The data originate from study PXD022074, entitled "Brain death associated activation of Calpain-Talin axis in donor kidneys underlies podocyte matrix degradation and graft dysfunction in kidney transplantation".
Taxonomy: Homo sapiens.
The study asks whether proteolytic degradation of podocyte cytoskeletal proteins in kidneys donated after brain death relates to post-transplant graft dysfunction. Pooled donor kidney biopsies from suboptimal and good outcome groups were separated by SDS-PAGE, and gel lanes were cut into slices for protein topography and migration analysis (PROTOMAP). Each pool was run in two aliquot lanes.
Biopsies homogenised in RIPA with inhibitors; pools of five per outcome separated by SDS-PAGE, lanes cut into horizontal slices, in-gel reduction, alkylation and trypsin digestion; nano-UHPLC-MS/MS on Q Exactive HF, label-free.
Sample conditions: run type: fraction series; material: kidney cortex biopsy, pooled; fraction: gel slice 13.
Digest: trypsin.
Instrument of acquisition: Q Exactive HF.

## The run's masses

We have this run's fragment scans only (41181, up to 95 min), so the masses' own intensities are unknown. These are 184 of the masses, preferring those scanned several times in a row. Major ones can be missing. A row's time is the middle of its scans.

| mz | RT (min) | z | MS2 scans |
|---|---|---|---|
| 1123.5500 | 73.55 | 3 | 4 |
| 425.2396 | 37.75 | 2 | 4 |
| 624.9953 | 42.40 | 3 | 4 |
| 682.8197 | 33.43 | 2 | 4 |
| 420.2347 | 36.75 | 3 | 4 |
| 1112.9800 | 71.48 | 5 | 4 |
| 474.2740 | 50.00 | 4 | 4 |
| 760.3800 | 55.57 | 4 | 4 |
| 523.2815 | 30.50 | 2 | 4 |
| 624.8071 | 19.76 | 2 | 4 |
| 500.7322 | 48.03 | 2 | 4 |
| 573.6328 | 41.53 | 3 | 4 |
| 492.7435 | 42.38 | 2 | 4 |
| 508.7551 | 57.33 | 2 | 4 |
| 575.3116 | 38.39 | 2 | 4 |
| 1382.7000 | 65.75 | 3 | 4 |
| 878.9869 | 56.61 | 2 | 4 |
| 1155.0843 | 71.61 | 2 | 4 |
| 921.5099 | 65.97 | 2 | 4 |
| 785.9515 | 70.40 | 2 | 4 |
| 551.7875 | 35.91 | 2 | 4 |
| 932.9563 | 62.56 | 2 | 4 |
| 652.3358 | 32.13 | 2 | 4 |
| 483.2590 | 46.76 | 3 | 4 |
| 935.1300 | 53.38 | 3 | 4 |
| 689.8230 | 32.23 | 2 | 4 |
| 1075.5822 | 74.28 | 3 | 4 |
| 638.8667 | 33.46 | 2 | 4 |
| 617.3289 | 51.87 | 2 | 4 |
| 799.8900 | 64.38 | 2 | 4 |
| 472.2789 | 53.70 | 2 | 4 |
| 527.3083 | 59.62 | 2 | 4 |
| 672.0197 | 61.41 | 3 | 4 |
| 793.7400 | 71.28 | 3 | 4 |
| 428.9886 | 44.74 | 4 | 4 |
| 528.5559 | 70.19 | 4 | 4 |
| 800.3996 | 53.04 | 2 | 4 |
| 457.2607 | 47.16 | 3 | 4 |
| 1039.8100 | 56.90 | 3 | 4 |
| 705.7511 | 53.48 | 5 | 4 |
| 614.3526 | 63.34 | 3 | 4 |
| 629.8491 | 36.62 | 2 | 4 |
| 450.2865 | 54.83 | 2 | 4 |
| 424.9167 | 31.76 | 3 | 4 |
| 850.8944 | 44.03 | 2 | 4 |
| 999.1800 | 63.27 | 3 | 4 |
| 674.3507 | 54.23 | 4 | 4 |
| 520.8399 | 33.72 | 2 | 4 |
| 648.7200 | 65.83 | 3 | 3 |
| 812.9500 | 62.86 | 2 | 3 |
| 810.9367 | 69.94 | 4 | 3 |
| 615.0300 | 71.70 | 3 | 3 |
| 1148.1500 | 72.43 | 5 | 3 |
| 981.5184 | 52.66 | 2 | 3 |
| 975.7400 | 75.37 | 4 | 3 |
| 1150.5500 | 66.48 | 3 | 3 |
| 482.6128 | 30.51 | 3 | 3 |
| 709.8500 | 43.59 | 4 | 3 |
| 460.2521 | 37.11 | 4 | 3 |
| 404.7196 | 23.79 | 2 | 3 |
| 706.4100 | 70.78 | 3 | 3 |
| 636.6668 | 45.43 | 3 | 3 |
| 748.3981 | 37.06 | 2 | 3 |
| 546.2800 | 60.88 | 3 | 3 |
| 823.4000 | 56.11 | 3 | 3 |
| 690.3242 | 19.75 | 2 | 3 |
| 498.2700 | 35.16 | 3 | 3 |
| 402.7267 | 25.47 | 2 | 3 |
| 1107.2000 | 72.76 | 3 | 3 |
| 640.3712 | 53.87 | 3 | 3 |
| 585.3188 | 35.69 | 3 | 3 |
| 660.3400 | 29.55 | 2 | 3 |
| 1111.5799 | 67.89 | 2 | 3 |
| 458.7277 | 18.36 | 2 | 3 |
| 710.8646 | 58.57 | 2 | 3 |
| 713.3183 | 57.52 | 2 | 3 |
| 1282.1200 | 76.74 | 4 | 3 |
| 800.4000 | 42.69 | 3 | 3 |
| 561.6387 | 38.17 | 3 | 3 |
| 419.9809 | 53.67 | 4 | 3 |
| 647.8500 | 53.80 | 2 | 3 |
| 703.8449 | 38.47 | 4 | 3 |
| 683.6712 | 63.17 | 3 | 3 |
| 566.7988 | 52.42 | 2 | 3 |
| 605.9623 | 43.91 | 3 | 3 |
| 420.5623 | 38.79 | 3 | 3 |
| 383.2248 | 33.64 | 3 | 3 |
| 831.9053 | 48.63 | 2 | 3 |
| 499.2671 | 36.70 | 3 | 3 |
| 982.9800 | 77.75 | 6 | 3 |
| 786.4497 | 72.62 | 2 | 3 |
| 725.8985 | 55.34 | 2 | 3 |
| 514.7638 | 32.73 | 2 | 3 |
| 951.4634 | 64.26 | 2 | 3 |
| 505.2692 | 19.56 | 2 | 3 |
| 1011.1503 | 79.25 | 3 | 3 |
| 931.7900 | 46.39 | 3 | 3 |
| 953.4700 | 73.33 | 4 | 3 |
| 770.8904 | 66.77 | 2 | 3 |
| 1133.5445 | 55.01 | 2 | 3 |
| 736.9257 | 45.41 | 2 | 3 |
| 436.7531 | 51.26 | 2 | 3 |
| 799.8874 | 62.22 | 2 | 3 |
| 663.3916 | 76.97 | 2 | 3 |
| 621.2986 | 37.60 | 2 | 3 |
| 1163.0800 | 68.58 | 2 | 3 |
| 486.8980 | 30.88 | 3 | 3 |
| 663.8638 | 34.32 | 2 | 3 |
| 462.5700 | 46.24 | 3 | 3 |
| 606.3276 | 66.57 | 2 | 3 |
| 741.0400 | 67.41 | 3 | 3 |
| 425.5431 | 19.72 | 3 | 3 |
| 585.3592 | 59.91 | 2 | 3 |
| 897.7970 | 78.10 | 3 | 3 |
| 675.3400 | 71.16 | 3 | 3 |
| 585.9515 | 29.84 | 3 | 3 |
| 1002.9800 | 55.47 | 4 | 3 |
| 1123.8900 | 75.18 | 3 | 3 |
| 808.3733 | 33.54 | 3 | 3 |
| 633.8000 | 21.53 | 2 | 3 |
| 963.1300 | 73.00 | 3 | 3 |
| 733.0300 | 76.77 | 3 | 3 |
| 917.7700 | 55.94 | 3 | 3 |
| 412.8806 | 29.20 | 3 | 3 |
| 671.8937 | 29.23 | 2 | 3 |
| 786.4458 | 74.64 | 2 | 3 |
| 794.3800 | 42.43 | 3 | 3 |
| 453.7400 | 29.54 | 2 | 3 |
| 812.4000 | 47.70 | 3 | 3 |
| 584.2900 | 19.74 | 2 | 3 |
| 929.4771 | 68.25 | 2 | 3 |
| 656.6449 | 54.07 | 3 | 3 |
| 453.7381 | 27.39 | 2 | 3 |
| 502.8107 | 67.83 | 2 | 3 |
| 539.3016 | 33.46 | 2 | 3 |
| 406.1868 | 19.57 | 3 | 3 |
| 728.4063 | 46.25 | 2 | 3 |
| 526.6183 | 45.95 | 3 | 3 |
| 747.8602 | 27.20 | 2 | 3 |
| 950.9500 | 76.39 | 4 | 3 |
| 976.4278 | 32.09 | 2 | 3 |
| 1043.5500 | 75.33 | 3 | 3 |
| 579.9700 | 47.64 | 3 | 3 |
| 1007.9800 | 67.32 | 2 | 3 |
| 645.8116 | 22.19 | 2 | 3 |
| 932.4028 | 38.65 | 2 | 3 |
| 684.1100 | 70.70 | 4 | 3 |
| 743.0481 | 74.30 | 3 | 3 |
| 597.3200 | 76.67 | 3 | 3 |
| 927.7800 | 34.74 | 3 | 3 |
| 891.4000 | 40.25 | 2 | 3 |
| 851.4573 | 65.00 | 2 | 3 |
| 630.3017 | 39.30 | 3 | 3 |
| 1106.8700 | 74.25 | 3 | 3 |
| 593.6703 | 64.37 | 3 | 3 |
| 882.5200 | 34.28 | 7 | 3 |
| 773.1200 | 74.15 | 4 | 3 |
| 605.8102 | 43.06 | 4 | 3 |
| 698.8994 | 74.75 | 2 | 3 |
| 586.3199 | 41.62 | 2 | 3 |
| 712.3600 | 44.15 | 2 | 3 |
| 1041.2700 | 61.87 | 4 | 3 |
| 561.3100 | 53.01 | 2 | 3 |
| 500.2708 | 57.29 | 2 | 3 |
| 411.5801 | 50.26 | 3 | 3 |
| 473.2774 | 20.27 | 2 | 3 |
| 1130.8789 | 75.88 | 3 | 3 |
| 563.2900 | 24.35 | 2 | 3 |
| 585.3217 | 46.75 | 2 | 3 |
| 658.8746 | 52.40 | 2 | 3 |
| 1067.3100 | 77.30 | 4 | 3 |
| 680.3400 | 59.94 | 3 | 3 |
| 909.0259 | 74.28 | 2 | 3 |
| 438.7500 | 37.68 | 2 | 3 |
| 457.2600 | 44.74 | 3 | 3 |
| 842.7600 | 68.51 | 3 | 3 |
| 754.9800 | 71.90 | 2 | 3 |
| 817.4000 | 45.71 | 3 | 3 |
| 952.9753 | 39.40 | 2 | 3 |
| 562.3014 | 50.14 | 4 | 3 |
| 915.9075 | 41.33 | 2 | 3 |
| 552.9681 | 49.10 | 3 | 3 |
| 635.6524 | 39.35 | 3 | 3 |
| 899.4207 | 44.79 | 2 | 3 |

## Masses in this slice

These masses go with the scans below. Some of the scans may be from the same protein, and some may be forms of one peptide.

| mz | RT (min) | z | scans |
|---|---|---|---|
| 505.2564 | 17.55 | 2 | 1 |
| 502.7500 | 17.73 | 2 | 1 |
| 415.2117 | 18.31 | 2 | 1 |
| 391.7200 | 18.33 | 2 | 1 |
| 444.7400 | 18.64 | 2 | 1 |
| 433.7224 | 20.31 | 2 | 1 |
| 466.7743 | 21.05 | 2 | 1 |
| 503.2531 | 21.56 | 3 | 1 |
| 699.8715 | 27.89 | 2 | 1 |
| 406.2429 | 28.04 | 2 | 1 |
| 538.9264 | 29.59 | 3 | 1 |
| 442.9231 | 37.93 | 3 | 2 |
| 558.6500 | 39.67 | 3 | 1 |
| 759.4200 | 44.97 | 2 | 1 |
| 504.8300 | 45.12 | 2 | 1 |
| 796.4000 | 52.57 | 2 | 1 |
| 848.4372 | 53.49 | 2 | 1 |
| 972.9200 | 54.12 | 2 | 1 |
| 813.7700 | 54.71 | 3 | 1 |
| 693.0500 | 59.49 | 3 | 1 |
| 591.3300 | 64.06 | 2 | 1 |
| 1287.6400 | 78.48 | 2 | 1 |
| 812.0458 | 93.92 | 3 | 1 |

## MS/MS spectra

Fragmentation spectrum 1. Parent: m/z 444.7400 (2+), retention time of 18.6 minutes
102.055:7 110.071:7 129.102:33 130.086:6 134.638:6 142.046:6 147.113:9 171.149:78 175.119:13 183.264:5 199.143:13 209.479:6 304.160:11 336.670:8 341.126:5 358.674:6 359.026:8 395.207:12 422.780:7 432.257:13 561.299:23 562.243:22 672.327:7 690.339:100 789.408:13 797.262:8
Peak identities: y1 +K at 147.113, y3 +ER at 432.257, y4 +E at 561.299, y5 +E at 690.339, y6 +V at 789.408, y6^2 at 395.207, b2 +VV at 199.143, y1-H2O at 129.102, y1-NH3 at 130.086, y5-H2O at 672.327, y5-H2O^2 at 336.670, a2 at 171.149, immonium E at 102.055
Possible sequences:
  VVEEERK (90%)
Protein: Coiled-coil domain-containing protein 91 (CCDC91, Q7Z6B0)

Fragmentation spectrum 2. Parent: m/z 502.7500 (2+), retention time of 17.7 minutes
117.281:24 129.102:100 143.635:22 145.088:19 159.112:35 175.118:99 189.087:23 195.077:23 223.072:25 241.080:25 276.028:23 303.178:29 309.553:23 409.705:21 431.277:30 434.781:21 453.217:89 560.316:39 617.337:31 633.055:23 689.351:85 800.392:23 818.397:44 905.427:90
Peak identities: y1 +R at 175.118, y2 +Q at 303.178, y3 +K at 431.277, y4 +E at 560.316, y5 +E at 689.351, y6 +E at 818.397, y6^2 at 409.705, y7 +S at 905.427, y7^2 at 453.217, y6-H2O at 800.392, a2 at 159.112
Possible sequences:
  VSEEEKQR (90%)
Protein: Coiled-coil domain-containing protein 91 (CCDC91, Q7Z6B0) (or a close relative)

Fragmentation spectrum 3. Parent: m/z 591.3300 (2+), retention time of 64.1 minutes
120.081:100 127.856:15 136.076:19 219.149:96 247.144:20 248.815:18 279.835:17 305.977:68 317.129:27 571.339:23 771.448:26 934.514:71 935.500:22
Peak identities: y4 at 571.339, y6 +SL at 771.448, y7 +Y at 934.514, b2 +FV at 247.144, a2 at 219.149, immonium F at 120.081, immonium Y at 136.076
Possible sequences:
  FVYSLLWPR as its M+1 isotope (85%)
Protein: 7-alpha-hydroxycholest-4-en-3-one 12-alpha-hydroxylase (CYP8B1, Q9UNU6)

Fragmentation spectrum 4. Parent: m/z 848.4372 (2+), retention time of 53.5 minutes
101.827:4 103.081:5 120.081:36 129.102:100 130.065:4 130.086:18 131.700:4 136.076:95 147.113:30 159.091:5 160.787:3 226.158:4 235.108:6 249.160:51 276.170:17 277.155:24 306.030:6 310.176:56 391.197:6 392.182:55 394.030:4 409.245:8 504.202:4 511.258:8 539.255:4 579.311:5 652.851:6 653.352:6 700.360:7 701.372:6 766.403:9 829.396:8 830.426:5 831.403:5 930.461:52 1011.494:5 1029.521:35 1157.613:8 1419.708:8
Peak identities: y1 +K at 147.113, y2 +Y at 310.176, y3 +V at 409.245, y6 +GSF at 700.360, y7 +E at 829.396, y8 +T at 930.461, y9 +V at 1029.521, y10 +K at 1157.613, y10^2 at 579.311, y11^2 +F at 652.851, y12 +D at 1419.708, b2 +YL at 277.155, b3 +D at 392.182, b4 +F at 539.255, b6 +KV at 766.403, y1-H2O at 129.102, y1-NH3 at 130.086, a2 at 249.160, a4 at 511.258, internal-SF at 235.108, internal-FK at 276.170, internal-DFK at 391.197, immonium F at 120.081, immonium Y at 136.076, y11^2+i at 653.352
Possible sequences:
  YLDFKVTEGSFVYK (99%)
Protein: Rab GDP dissociation inhibitor beta (GDI2, P50395)

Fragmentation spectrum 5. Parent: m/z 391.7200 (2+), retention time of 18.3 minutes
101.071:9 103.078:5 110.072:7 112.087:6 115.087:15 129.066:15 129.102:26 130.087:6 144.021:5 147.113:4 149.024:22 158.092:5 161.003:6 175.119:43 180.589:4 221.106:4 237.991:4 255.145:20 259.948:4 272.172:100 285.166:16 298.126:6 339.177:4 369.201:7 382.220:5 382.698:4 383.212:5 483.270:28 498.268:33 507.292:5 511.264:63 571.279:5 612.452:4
Peak identities: y1 +R at 175.119, y2 +P at 272.172, y4 +PE at 498.268, b2 +GA at 129.066, b3 +R at 285.166, b4 +P at 382.220, b5 +E at 511.264, y1-NH3 at 158.092, y2-NH3 at 255.145, a2 at 101.071, a5 at 483.270, immonium R-NH3 at 112.087
Possible sequences:
  GARPEPR (90%)
Protein: Lipase maturation factor 1 (LMF1, Q96S06)

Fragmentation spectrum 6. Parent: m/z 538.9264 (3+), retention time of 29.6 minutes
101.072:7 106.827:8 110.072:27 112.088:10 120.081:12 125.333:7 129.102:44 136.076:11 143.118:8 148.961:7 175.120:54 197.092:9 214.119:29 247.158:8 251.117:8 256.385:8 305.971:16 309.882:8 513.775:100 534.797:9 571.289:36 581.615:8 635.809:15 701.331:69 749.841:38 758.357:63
Peak identities: y1 +R at 175.120, y8^2 at 513.775, y9^2 +D at 571.289, y10^2 +E at 635.809, y11^2 +M at 701.331, y12^2 +N at 758.357, b2 +VN at 214.119, y12-NH3^2 at 749.841, b2-NH3 at 197.092, immonium Q at 101.072, immonium H at 110.072, immonium R-NH3 at 112.088
Possible sequences:
  VNMEDLREQTHSR (99%)
Protein: Septin-8 (SEPTIN8, Q92599)

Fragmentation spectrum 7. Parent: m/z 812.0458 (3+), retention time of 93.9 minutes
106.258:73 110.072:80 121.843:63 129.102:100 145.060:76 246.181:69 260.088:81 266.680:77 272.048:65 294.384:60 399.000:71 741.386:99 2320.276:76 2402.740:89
Peak identities: y6 at 741.386, b2 +SG at 145.060, b3 +D at 260.088, immonium H at 110.072
Possible sequences:
  SGDSGGSAYVAYNIHVN[+0.9840]GVLHC[+57.0215]R (50%)
  SGDSGGSAYVAYN[+0.9840]IHVNGVLHC[+57.0215]R (5%)
Protein: Sorting nexin-17 (SNX17, Q15036), if the peptide is right

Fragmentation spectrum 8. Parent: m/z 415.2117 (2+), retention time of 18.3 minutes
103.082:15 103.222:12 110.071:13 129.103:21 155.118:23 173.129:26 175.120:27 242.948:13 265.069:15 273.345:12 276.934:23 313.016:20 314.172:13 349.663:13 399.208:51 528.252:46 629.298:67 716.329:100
Peak identities: y1 +R at 175.120, y3 +HS at 399.208, y4 +E at 528.252, y5 +T at 629.298, y6 +S at 716.329, y6-H2O^2 at 349.663, a2 at 173.129, immonium H at 110.071
Possible sequences:
  LSTEHSR (99%)
Protein: tRNA (guanine(37)-N(1))-methyltransferase (TRMT5, Q32P41)

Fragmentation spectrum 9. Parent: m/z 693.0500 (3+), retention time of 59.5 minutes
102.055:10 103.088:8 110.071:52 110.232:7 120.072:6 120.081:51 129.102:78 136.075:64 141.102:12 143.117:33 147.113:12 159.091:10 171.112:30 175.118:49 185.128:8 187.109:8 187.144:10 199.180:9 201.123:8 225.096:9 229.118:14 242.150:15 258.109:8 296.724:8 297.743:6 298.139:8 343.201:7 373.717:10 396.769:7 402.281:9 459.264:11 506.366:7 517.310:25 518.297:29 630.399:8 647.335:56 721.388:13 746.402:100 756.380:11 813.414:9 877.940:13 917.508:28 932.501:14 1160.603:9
Peak identities: y1 +R at 175.118, y4 +ETL at 518.297, y5 +E at 647.335, y6 +V at 746.402, y8 +SV at 932.501, y10 +LD at 1160.603, b2 +LG at 171.112, b3 +A at 242.150, b7 at 721.388, b9 +PV at 917.508, b9^2 at 459.264, a2 at 143.117, internal-AL at 185.128, internal-SV at 187.109, internal-LD-CO at 201.123, internal-LD at 229.118, immonium E at 102.055, immonium H at 110.071
Possible sequences:
  LGALQHTPVLDSVVEETLR (99%)
Protein: 7-alpha-hydroxycholest-4-en-3-one 12-alpha-hydroxylase (CYP8B1, Q9UNU6)

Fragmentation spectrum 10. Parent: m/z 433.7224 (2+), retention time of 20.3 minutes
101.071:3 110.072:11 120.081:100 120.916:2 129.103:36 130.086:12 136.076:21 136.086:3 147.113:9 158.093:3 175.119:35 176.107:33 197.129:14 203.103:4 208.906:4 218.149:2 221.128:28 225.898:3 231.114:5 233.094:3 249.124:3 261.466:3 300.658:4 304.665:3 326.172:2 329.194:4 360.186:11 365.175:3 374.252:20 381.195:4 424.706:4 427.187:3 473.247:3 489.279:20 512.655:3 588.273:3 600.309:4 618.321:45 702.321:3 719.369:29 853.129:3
Peak identities: y1 +R at 175.119, y3 +AK at 374.252, y4 +D at 489.279, y5 +E at 618.321, y6 +T at 719.369, y6^2 at 360.186, b2 +FT at 249.124, y1-NH3 at 158.093, y5-H2O at 600.309, y5-H2O^2 at 300.658, b2-H2O at 231.114, a2 at 221.128, immonium F at 120.081
Possible sequences:
  FTEDAKR (99%)
Protein: Alpha-1-antichymotrypsin (SERPINA3, P01011)

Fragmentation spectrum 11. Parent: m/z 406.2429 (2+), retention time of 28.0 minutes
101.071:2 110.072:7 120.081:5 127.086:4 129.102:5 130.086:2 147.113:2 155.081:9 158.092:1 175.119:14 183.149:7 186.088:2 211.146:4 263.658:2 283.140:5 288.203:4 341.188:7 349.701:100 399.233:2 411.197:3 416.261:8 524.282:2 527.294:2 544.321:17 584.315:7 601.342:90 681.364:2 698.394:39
Peak identities: y1 +R at 175.119, y2 +L at 288.203, y3 +Q at 416.261, y4 +Q at 544.321, y5 +G at 601.342, y6 +P at 698.394, y6^2 at 349.701, b2 +LP at 211.146, b5 +GQQ at 524.282, y1-NH3 at 158.092, y3-NH3 at 399.233, y4-NH3 at 527.294, y5-NH3 at 584.315, y6-NH3 at 681.364, y6-NH3^2 at 341.188, a2 at 183.149, internal-PG-CO at 127.086, internal-PG at 155.081, internal-GQ at 186.088, internal-PGQ at 283.140, internal-PGQQ at 411.197, immonium Q at 101.071
Possible sequences:
  LPGQQLR (99%)
Protein: Sorting nexin-17 (SNX17, Q15036)

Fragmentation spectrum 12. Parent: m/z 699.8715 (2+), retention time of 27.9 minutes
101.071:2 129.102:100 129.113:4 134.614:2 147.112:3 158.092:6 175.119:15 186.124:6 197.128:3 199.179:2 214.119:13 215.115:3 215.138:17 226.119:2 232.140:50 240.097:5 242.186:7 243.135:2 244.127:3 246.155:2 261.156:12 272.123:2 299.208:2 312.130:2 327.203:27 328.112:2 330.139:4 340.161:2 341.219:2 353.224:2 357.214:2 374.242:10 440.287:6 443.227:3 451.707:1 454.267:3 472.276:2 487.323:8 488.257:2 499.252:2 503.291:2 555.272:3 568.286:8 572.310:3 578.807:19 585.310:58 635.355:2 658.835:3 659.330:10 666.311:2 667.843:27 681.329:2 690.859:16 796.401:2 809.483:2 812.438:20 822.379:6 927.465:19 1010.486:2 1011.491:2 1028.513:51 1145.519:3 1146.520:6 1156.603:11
Peak identities: y1 +R at 175.119, y2 +A at 246.155, y4 +NQ at 488.257, y5 +P at 585.310, y7 +NL at 812.438, y8 +D at 927.465, y9 +T at 1028.513, y10 +K at 1156.603, y10^2 at 578.807, y11^2 +L at 635.355, b2 +EL at 243.135, b4 +KT at 472.276, y1-NH3 at 158.092, y5-NH3 at 568.286, y9-NH3 at 1011.491, b4-H2O at 454.267, a2 at 215.138, p-H2O^2 at 690.859, internal-LK at 242.186, internal-PNQ at 340.161, immonium Q at 101.071, immonium R at 129.113
Possible sequences:
  ELKTDNLPNQAR (99%)
Protein: Polypyrimidine tract-binding protein 3 (PTBP3, O95758)

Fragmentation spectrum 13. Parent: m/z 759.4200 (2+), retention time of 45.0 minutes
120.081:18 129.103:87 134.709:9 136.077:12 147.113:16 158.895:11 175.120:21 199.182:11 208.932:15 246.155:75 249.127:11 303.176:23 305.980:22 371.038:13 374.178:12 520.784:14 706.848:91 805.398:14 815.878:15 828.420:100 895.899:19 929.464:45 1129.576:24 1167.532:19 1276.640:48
Peak identities: y1 +R at 175.120, y2 +Q at 303.176, y7 at 828.420, y8 +T at 929.464, y10 +SL at 1129.576, y11 +F at 1276.640, immonium F at 120.081
Possible sequences:
  KLFSLTPAEVEQR (99%)
Protein: Sorting nexin-17 (SNX17, Q15036)

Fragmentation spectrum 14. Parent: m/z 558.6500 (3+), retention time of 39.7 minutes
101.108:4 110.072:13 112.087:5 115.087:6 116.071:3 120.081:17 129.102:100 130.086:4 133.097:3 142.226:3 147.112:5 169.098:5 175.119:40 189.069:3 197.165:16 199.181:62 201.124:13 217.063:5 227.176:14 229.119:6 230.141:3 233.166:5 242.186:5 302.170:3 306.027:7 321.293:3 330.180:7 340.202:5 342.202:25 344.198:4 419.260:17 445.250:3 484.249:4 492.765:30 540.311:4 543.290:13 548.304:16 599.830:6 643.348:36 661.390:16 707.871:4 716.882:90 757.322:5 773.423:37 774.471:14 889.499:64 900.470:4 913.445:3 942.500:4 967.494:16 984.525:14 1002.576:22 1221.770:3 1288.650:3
Peak identities: y1 +R at 175.119, y3^2 +QR at 230.141, y5^2 +VE at 344.198, y8 +PAE at 984.525, y8^2 at 492.765, y9^2 +T at 543.290, y10^2 +L at 599.830, y11^2 +S at 643.348, y12^2 +F at 716.882, y13^2 +L at 773.423, b2 +KL at 242.186, y8-NH3 at 967.494, y8-NH3^2 at 484.249, y12-H2O^2 at 707.871, a1 at 101.108, internal-SLT at 302.170, immonium R-NH3 at 112.087, immonium F at 120.081
Possible sequences:
  KLFSLTPAEVEQRR (99%)
Protein: Sorting nexin-17 (SNX17, Q15036)
Probable co-eluting peptide: ILDLIESGKK (2+), giving y1 at 147.112, b2 at 227.176, b3 at 342.202, y4 at 419.260, y5 at 548.304, y6 at 661.390, y7 at 774.471, y8 at 889.499, y9 at 1002.576

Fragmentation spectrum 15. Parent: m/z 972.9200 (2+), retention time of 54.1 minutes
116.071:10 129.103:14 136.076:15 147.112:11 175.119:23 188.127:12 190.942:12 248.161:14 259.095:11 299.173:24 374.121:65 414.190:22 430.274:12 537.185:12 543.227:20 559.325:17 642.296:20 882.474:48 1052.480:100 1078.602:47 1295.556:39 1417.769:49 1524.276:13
Peak identities: y1 +R at 175.119, y8 at 1052.480, y10 +DQ at 1295.556, b2 +[+42.0106]-TD at 259.095, b3 +D at 374.121, b4 +Y at 537.185, a1 at 116.071, immonium Y at 136.076
Possible sequences:
  [+42.0106]-TDDYLDQPC[+57.0215]YETINR (35%)
Protein: Rab GDP dissociation inhibitor beta (GDI2, P50395), if the peptide is right

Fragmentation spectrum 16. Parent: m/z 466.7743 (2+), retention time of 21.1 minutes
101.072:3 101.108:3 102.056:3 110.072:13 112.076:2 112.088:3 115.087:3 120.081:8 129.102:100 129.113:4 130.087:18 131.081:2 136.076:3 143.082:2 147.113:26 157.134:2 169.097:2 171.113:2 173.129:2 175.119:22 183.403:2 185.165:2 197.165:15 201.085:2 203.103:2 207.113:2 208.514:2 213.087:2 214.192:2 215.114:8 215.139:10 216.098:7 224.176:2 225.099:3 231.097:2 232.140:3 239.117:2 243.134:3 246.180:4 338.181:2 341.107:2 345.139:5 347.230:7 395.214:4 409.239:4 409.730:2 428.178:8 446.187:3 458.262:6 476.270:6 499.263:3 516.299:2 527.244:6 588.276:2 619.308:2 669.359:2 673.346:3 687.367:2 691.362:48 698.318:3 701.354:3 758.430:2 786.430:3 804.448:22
Peak identities: y1 +K at 147.113, y2 +V at 246.180, y3 +T at 347.230, y4 +E at 476.270, y6 +SQ at 691.362, y7 +I at 804.448, b6 at 687.367, b7 +V at 786.430, y1-H2O at 129.102, y1-NH3 at 130.087, y6-H2O at 673.346, b2-H2O at 224.176, b6-H2O at 669.359, a1 at 101.108, a2 at 214.192, p-NH3^2 at 458.262, internal-SQE at 345.139, internal-SQET at 446.187, immonium Q at 101.072, immonium E at 102.056
Possible sequences:
  KISQETVK (99%)
Protein: Coiled-coil domain-containing protein 91 (CCDC91, Q7Z6B0)

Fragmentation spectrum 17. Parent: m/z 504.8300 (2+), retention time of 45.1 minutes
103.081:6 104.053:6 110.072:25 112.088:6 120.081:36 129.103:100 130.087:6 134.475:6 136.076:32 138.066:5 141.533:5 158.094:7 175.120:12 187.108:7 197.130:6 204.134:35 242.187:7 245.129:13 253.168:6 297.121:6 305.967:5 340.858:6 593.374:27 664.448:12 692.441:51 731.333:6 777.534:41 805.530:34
Peak identities: no assignments
Possible sequences: none found

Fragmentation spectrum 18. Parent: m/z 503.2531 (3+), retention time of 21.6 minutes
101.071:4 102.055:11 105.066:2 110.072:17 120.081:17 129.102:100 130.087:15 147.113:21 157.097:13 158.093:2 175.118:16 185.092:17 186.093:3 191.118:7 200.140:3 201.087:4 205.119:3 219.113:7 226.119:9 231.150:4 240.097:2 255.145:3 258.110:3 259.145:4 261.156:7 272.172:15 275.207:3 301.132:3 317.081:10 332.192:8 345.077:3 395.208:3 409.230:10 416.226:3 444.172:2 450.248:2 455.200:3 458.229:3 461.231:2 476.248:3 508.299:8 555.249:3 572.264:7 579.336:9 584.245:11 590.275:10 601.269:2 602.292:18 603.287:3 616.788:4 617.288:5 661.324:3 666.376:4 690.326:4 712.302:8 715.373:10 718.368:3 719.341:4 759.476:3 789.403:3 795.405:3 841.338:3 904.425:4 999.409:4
Peak identities: y1 +K at 147.113, y2 +N at 261.156, y3 +A at 332.192, y4 +E at 461.231, y5 +E at 590.275, y6 +K at 718.368, y7 +A at 789.403, y7^2 at 395.208, y8 +D at 904.425, y11^2 +AEQ at 616.788, y12^2 +F at 690.326, b4 at 476.248, b6 +QD at 719.341, y1-H2O at 129.102, y1-NH3 at 130.087, y5-H2O at 572.264, b2-NH3 at 259.145, internal-AEQD at 444.172, immonium Q at 101.071, immonium E at 102.055, immonium F at 120.081, y11^2+i at 617.288
Possible sequences:
  KFAEQDAKEEANK (99%)
Protein: Peptidyl-prolyl cis-trans isomerase FKBP5 (FKBP5, Q13451)

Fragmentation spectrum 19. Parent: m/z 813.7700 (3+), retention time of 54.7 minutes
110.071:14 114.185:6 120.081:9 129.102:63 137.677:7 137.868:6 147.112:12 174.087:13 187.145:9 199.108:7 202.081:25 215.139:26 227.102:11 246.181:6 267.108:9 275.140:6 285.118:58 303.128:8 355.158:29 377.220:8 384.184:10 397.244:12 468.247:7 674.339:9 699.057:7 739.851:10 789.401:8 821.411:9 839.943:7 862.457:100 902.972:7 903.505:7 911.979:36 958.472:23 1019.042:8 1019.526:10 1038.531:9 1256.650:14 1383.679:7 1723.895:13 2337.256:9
Peak identities: y1 +K at 147.112, y2 +V at 246.181, y3 +M at 377.220, y7 at 821.411, y8 +H at 958.472, y11 +GKL at 1256.650, y15 at 1723.895, y15^2 at 862.457, y16^2 +V at 911.979, y18^2 +TL at 1019.042, b2 +NS at 202.081, b3 +T at 303.128, y1-H2O at 129.102, y16-H2O^2 at 902.972, b3-H2O at 285.118, b4-H2O at 384.184, a2 at 174.087, a3 at 275.140, internal-TL-CO at 187.145, internal-PE-CO at 199.108, internal-TL at 215.139, internal-PE at 227.102, internal-PEQ at 355.158, immonium H at 110.071
Possible sequences:
  NSTVTLVPEQIGKLHSELDMVK as its M+1 isotope (99%)
Protein: TOM1-like protein 1 (TOM1L1, O75674)

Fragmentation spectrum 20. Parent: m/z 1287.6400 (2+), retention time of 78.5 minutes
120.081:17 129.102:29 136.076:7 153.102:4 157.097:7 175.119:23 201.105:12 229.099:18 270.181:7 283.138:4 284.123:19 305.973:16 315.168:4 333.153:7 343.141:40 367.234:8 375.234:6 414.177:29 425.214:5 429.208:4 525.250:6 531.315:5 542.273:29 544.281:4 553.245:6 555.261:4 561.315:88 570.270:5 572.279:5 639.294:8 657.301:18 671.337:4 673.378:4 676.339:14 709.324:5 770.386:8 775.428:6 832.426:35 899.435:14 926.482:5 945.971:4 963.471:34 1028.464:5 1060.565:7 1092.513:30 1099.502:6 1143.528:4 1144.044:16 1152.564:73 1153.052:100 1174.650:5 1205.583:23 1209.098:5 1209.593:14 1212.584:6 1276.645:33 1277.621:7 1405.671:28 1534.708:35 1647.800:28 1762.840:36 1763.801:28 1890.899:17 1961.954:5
Peak identities: y1 +R at 175.119, y3 +SL at 375.234, y4 +W at 561.315, y5 +D at 676.339, y7 +GV at 832.426, y8 +M at 963.471, y9 +E at 1092.513, y10 +L at 1205.583, y11 +A at 1276.645, y12 +E at 1405.671, y13 +E at 1534.708, y14 +L at 1647.800, y15 +D at 1762.840, y16 +K at 1890.899, y16^2 at 945.971, y17 +A at 1961.954, y20^2 +PMN at 1152.564, y21^2 +I at 1209.098, b2 +GV at 157.097, b3 +I at 270.181, b4 +P at 367.234, b9 at 926.482, b21^2 at 1143.528, y4-NH3 at 544.281, y20-NH3^2 at 1144.044, a2 at 129.102, internal-PM-CO at 201.105, internal-PM at 229.099, internal-AKD at 315.168, internal-PMN at 343.141, internal-PMNA at 414.177, internal-NAKD at 429.208, internal-PMNAK at 542.273, internal-PMNAKD at 657.301, y21^2+i at 1209.593
Possible sequences:
  GVIPMNAKDLEEALEMGVDWSLR as its M+1 isotope (98%)
Protein: RNA-splicing ligase RtcB homolog (RTCB, Q9Y3I0)

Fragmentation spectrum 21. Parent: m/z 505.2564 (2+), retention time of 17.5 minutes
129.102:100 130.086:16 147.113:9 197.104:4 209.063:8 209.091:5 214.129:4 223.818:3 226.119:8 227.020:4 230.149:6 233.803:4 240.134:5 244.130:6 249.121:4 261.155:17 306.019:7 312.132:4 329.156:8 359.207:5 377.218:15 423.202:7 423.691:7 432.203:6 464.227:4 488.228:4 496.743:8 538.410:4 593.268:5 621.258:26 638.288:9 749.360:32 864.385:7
Peak identities: y1 +K at 147.113, y2 +N at 261.155, b2 +GR at 214.129, b3 +D at 329.156, b5 +YE at 621.258, b6 +K at 749.360, b7^2 +N at 432.203, y1-H2O at 129.102, y1-NH3 at 130.086, y2-NH3 at 244.130, b2-NH3 at 197.104, b3-NH3 at 312.132, b7-H2O^2 at 423.202, b7-NH3^2 at 423.691, a5 at 593.268, p-NH3^2 at 496.743
Possible sequences:
  GRDYEKNK (98%)
Protein: Vitamin D-binding protein (GC, P02774)

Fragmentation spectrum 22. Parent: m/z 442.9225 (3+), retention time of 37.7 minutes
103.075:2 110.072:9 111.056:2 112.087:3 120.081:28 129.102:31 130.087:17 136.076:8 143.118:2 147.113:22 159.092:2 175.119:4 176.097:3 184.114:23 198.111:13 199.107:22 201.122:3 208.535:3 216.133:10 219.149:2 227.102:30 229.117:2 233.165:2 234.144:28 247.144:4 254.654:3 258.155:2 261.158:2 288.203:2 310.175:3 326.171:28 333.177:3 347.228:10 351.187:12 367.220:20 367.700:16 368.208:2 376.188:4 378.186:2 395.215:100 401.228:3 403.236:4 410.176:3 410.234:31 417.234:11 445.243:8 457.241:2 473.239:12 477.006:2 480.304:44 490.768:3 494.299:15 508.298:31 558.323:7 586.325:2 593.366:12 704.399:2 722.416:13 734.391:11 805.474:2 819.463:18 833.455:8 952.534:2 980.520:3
Peak identities: y1 +K at 147.113, y2 +S at 234.144, y3 +L at 347.228, y4 +F at 494.299, y5 +V at 593.366, y7 +PE at 819.463, y7^2 at 410.234, b2 +RT at 258.155, b3 +H at 395.215, b3^2 at 198.111, b4 +L at 508.298, b4^2 at 254.654, b6 +PE at 734.391, b6^2 at 367.700, b7 +V at 833.455, b7^2 at 417.234, b8^2 +F at 490.768, y1-H2O at 129.102, y1-NH3 at 130.087, y2-H2O at 216.133, y6-H2O at 704.399, y7-H2O^2 at 401.228, b3-NH3 at 378.186, a3 at 367.220, a4 at 480.304, internal-PE-CO at 199.107, internal-LS at 201.122, internal-VF-CO at 219.149, internal-PE at 227.102, internal-EV at 229.117, internal-FL-CO at 233.165, internal-VF at 247.144, internal-FL at 261.158, internal-PEV at 326.171, internal-EVF at 376.188, internal-PEVF at 473.239, internal-PEVFL at 586.325, immonium H at 110.072, immonium R-NH3 at 112.087, immonium F at 120.081
Possible sequences:
  RTHLPEVFLSK (99%)
Protein: Vitamin D-binding protein (GC, P02774)

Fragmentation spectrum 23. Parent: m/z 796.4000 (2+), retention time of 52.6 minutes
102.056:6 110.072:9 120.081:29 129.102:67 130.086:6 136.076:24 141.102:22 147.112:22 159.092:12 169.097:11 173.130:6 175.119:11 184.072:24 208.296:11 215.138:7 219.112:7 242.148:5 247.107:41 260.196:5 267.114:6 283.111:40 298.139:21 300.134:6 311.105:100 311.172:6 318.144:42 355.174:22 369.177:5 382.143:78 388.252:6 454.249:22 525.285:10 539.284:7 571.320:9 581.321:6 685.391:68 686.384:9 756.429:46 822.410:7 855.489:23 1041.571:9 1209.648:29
Peak identities: no assignments
Possible sequences: none found

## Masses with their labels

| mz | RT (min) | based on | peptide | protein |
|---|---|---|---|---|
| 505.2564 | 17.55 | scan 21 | GRDYEKNK | GC |
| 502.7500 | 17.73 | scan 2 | VSEEEKQR | CCDC91 (or a close relative) |
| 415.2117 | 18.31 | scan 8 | LSTEHSR | TRMT5 |
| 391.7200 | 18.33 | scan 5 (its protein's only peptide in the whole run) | GARPEPR | LMF1 (rests on one peptide) |
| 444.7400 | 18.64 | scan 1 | VVEEERK | CCDC91 |
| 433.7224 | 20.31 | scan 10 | FTEDAKR | SERPINA3 |
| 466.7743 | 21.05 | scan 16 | KISQETVK | CCDC91 |
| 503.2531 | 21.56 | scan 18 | KFAEQDAKEEANK | FKBP5 |
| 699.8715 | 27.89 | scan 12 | ELKTDNLPNQAR | PTBP3 |
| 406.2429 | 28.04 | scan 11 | LPGQQLR | SNX17 |
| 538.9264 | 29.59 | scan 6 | VNMEDLREQTHSR | SEPTIN8 |
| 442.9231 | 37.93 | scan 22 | RTHLPEVFLSK | GC |
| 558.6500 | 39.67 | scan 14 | KLFSLTPAEVEQRR | SNX17 |
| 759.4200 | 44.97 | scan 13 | KLFSLTPAEVEQR | SNX17 |
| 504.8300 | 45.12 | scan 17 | unlabelled | - |
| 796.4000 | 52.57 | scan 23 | unlabelled | - |
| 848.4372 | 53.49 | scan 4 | YLDFKVTEGSFVYK | GDI2 |
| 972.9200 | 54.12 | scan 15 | [+42.0106]-TDDYLDQPC[+57.0215]YETINR (only a guess) | GDI2, if the peptide is right |
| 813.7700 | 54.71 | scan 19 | NSTVTLVPEQIGKLHSELDMVK as its M+1 isotope | TOM1L1 |
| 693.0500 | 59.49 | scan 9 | LGALQHTPVLDSVVEETLR | CYP8B1 |
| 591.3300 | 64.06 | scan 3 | FVYSLLWPR as its M+1 isotope | CYP8B1 |
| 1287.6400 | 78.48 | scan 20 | GVIPMNAKDLEEALEMGVDWSLR as its M+1 isotope | RTCB |
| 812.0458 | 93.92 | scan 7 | SGDSGGSAYVAYNIHVN[+0.9840]GVLHC[+57.0215]R (uncertain) | SNX17, if the peptide is right |

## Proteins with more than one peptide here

- Scans 1, 2 and 16: 3 peptides of Coiled-coil domain-containing protein 91 (CCDC91, Q7Z6B0). These scans cover residues 147-154, 321-327 and 364-371 of its 441 residues. 1 of the peptides could also come from a close relative.
- Scans 3 and 9: 2 peptides of 7-alpha-hydroxycholest-4-en-3-one 12-alpha-hydroxylase (CYP8B1, Q9UNU6). These scans cover residues 216-224 and 331-349 of its 501 residues.
- Scans 11, 13 and 14: 3 peptides of Sorting nexin-17 (SNX17, Q15036). These scans cover residues 63-76 and 303-309 of its 470 residues. Scan 7 may belong here too.
- Scans 21 and 22: 2 peptides of Vitamin D-binding protein (GC, P02774). These scans cover residues 20-27 and 353-363 of its 474 residues.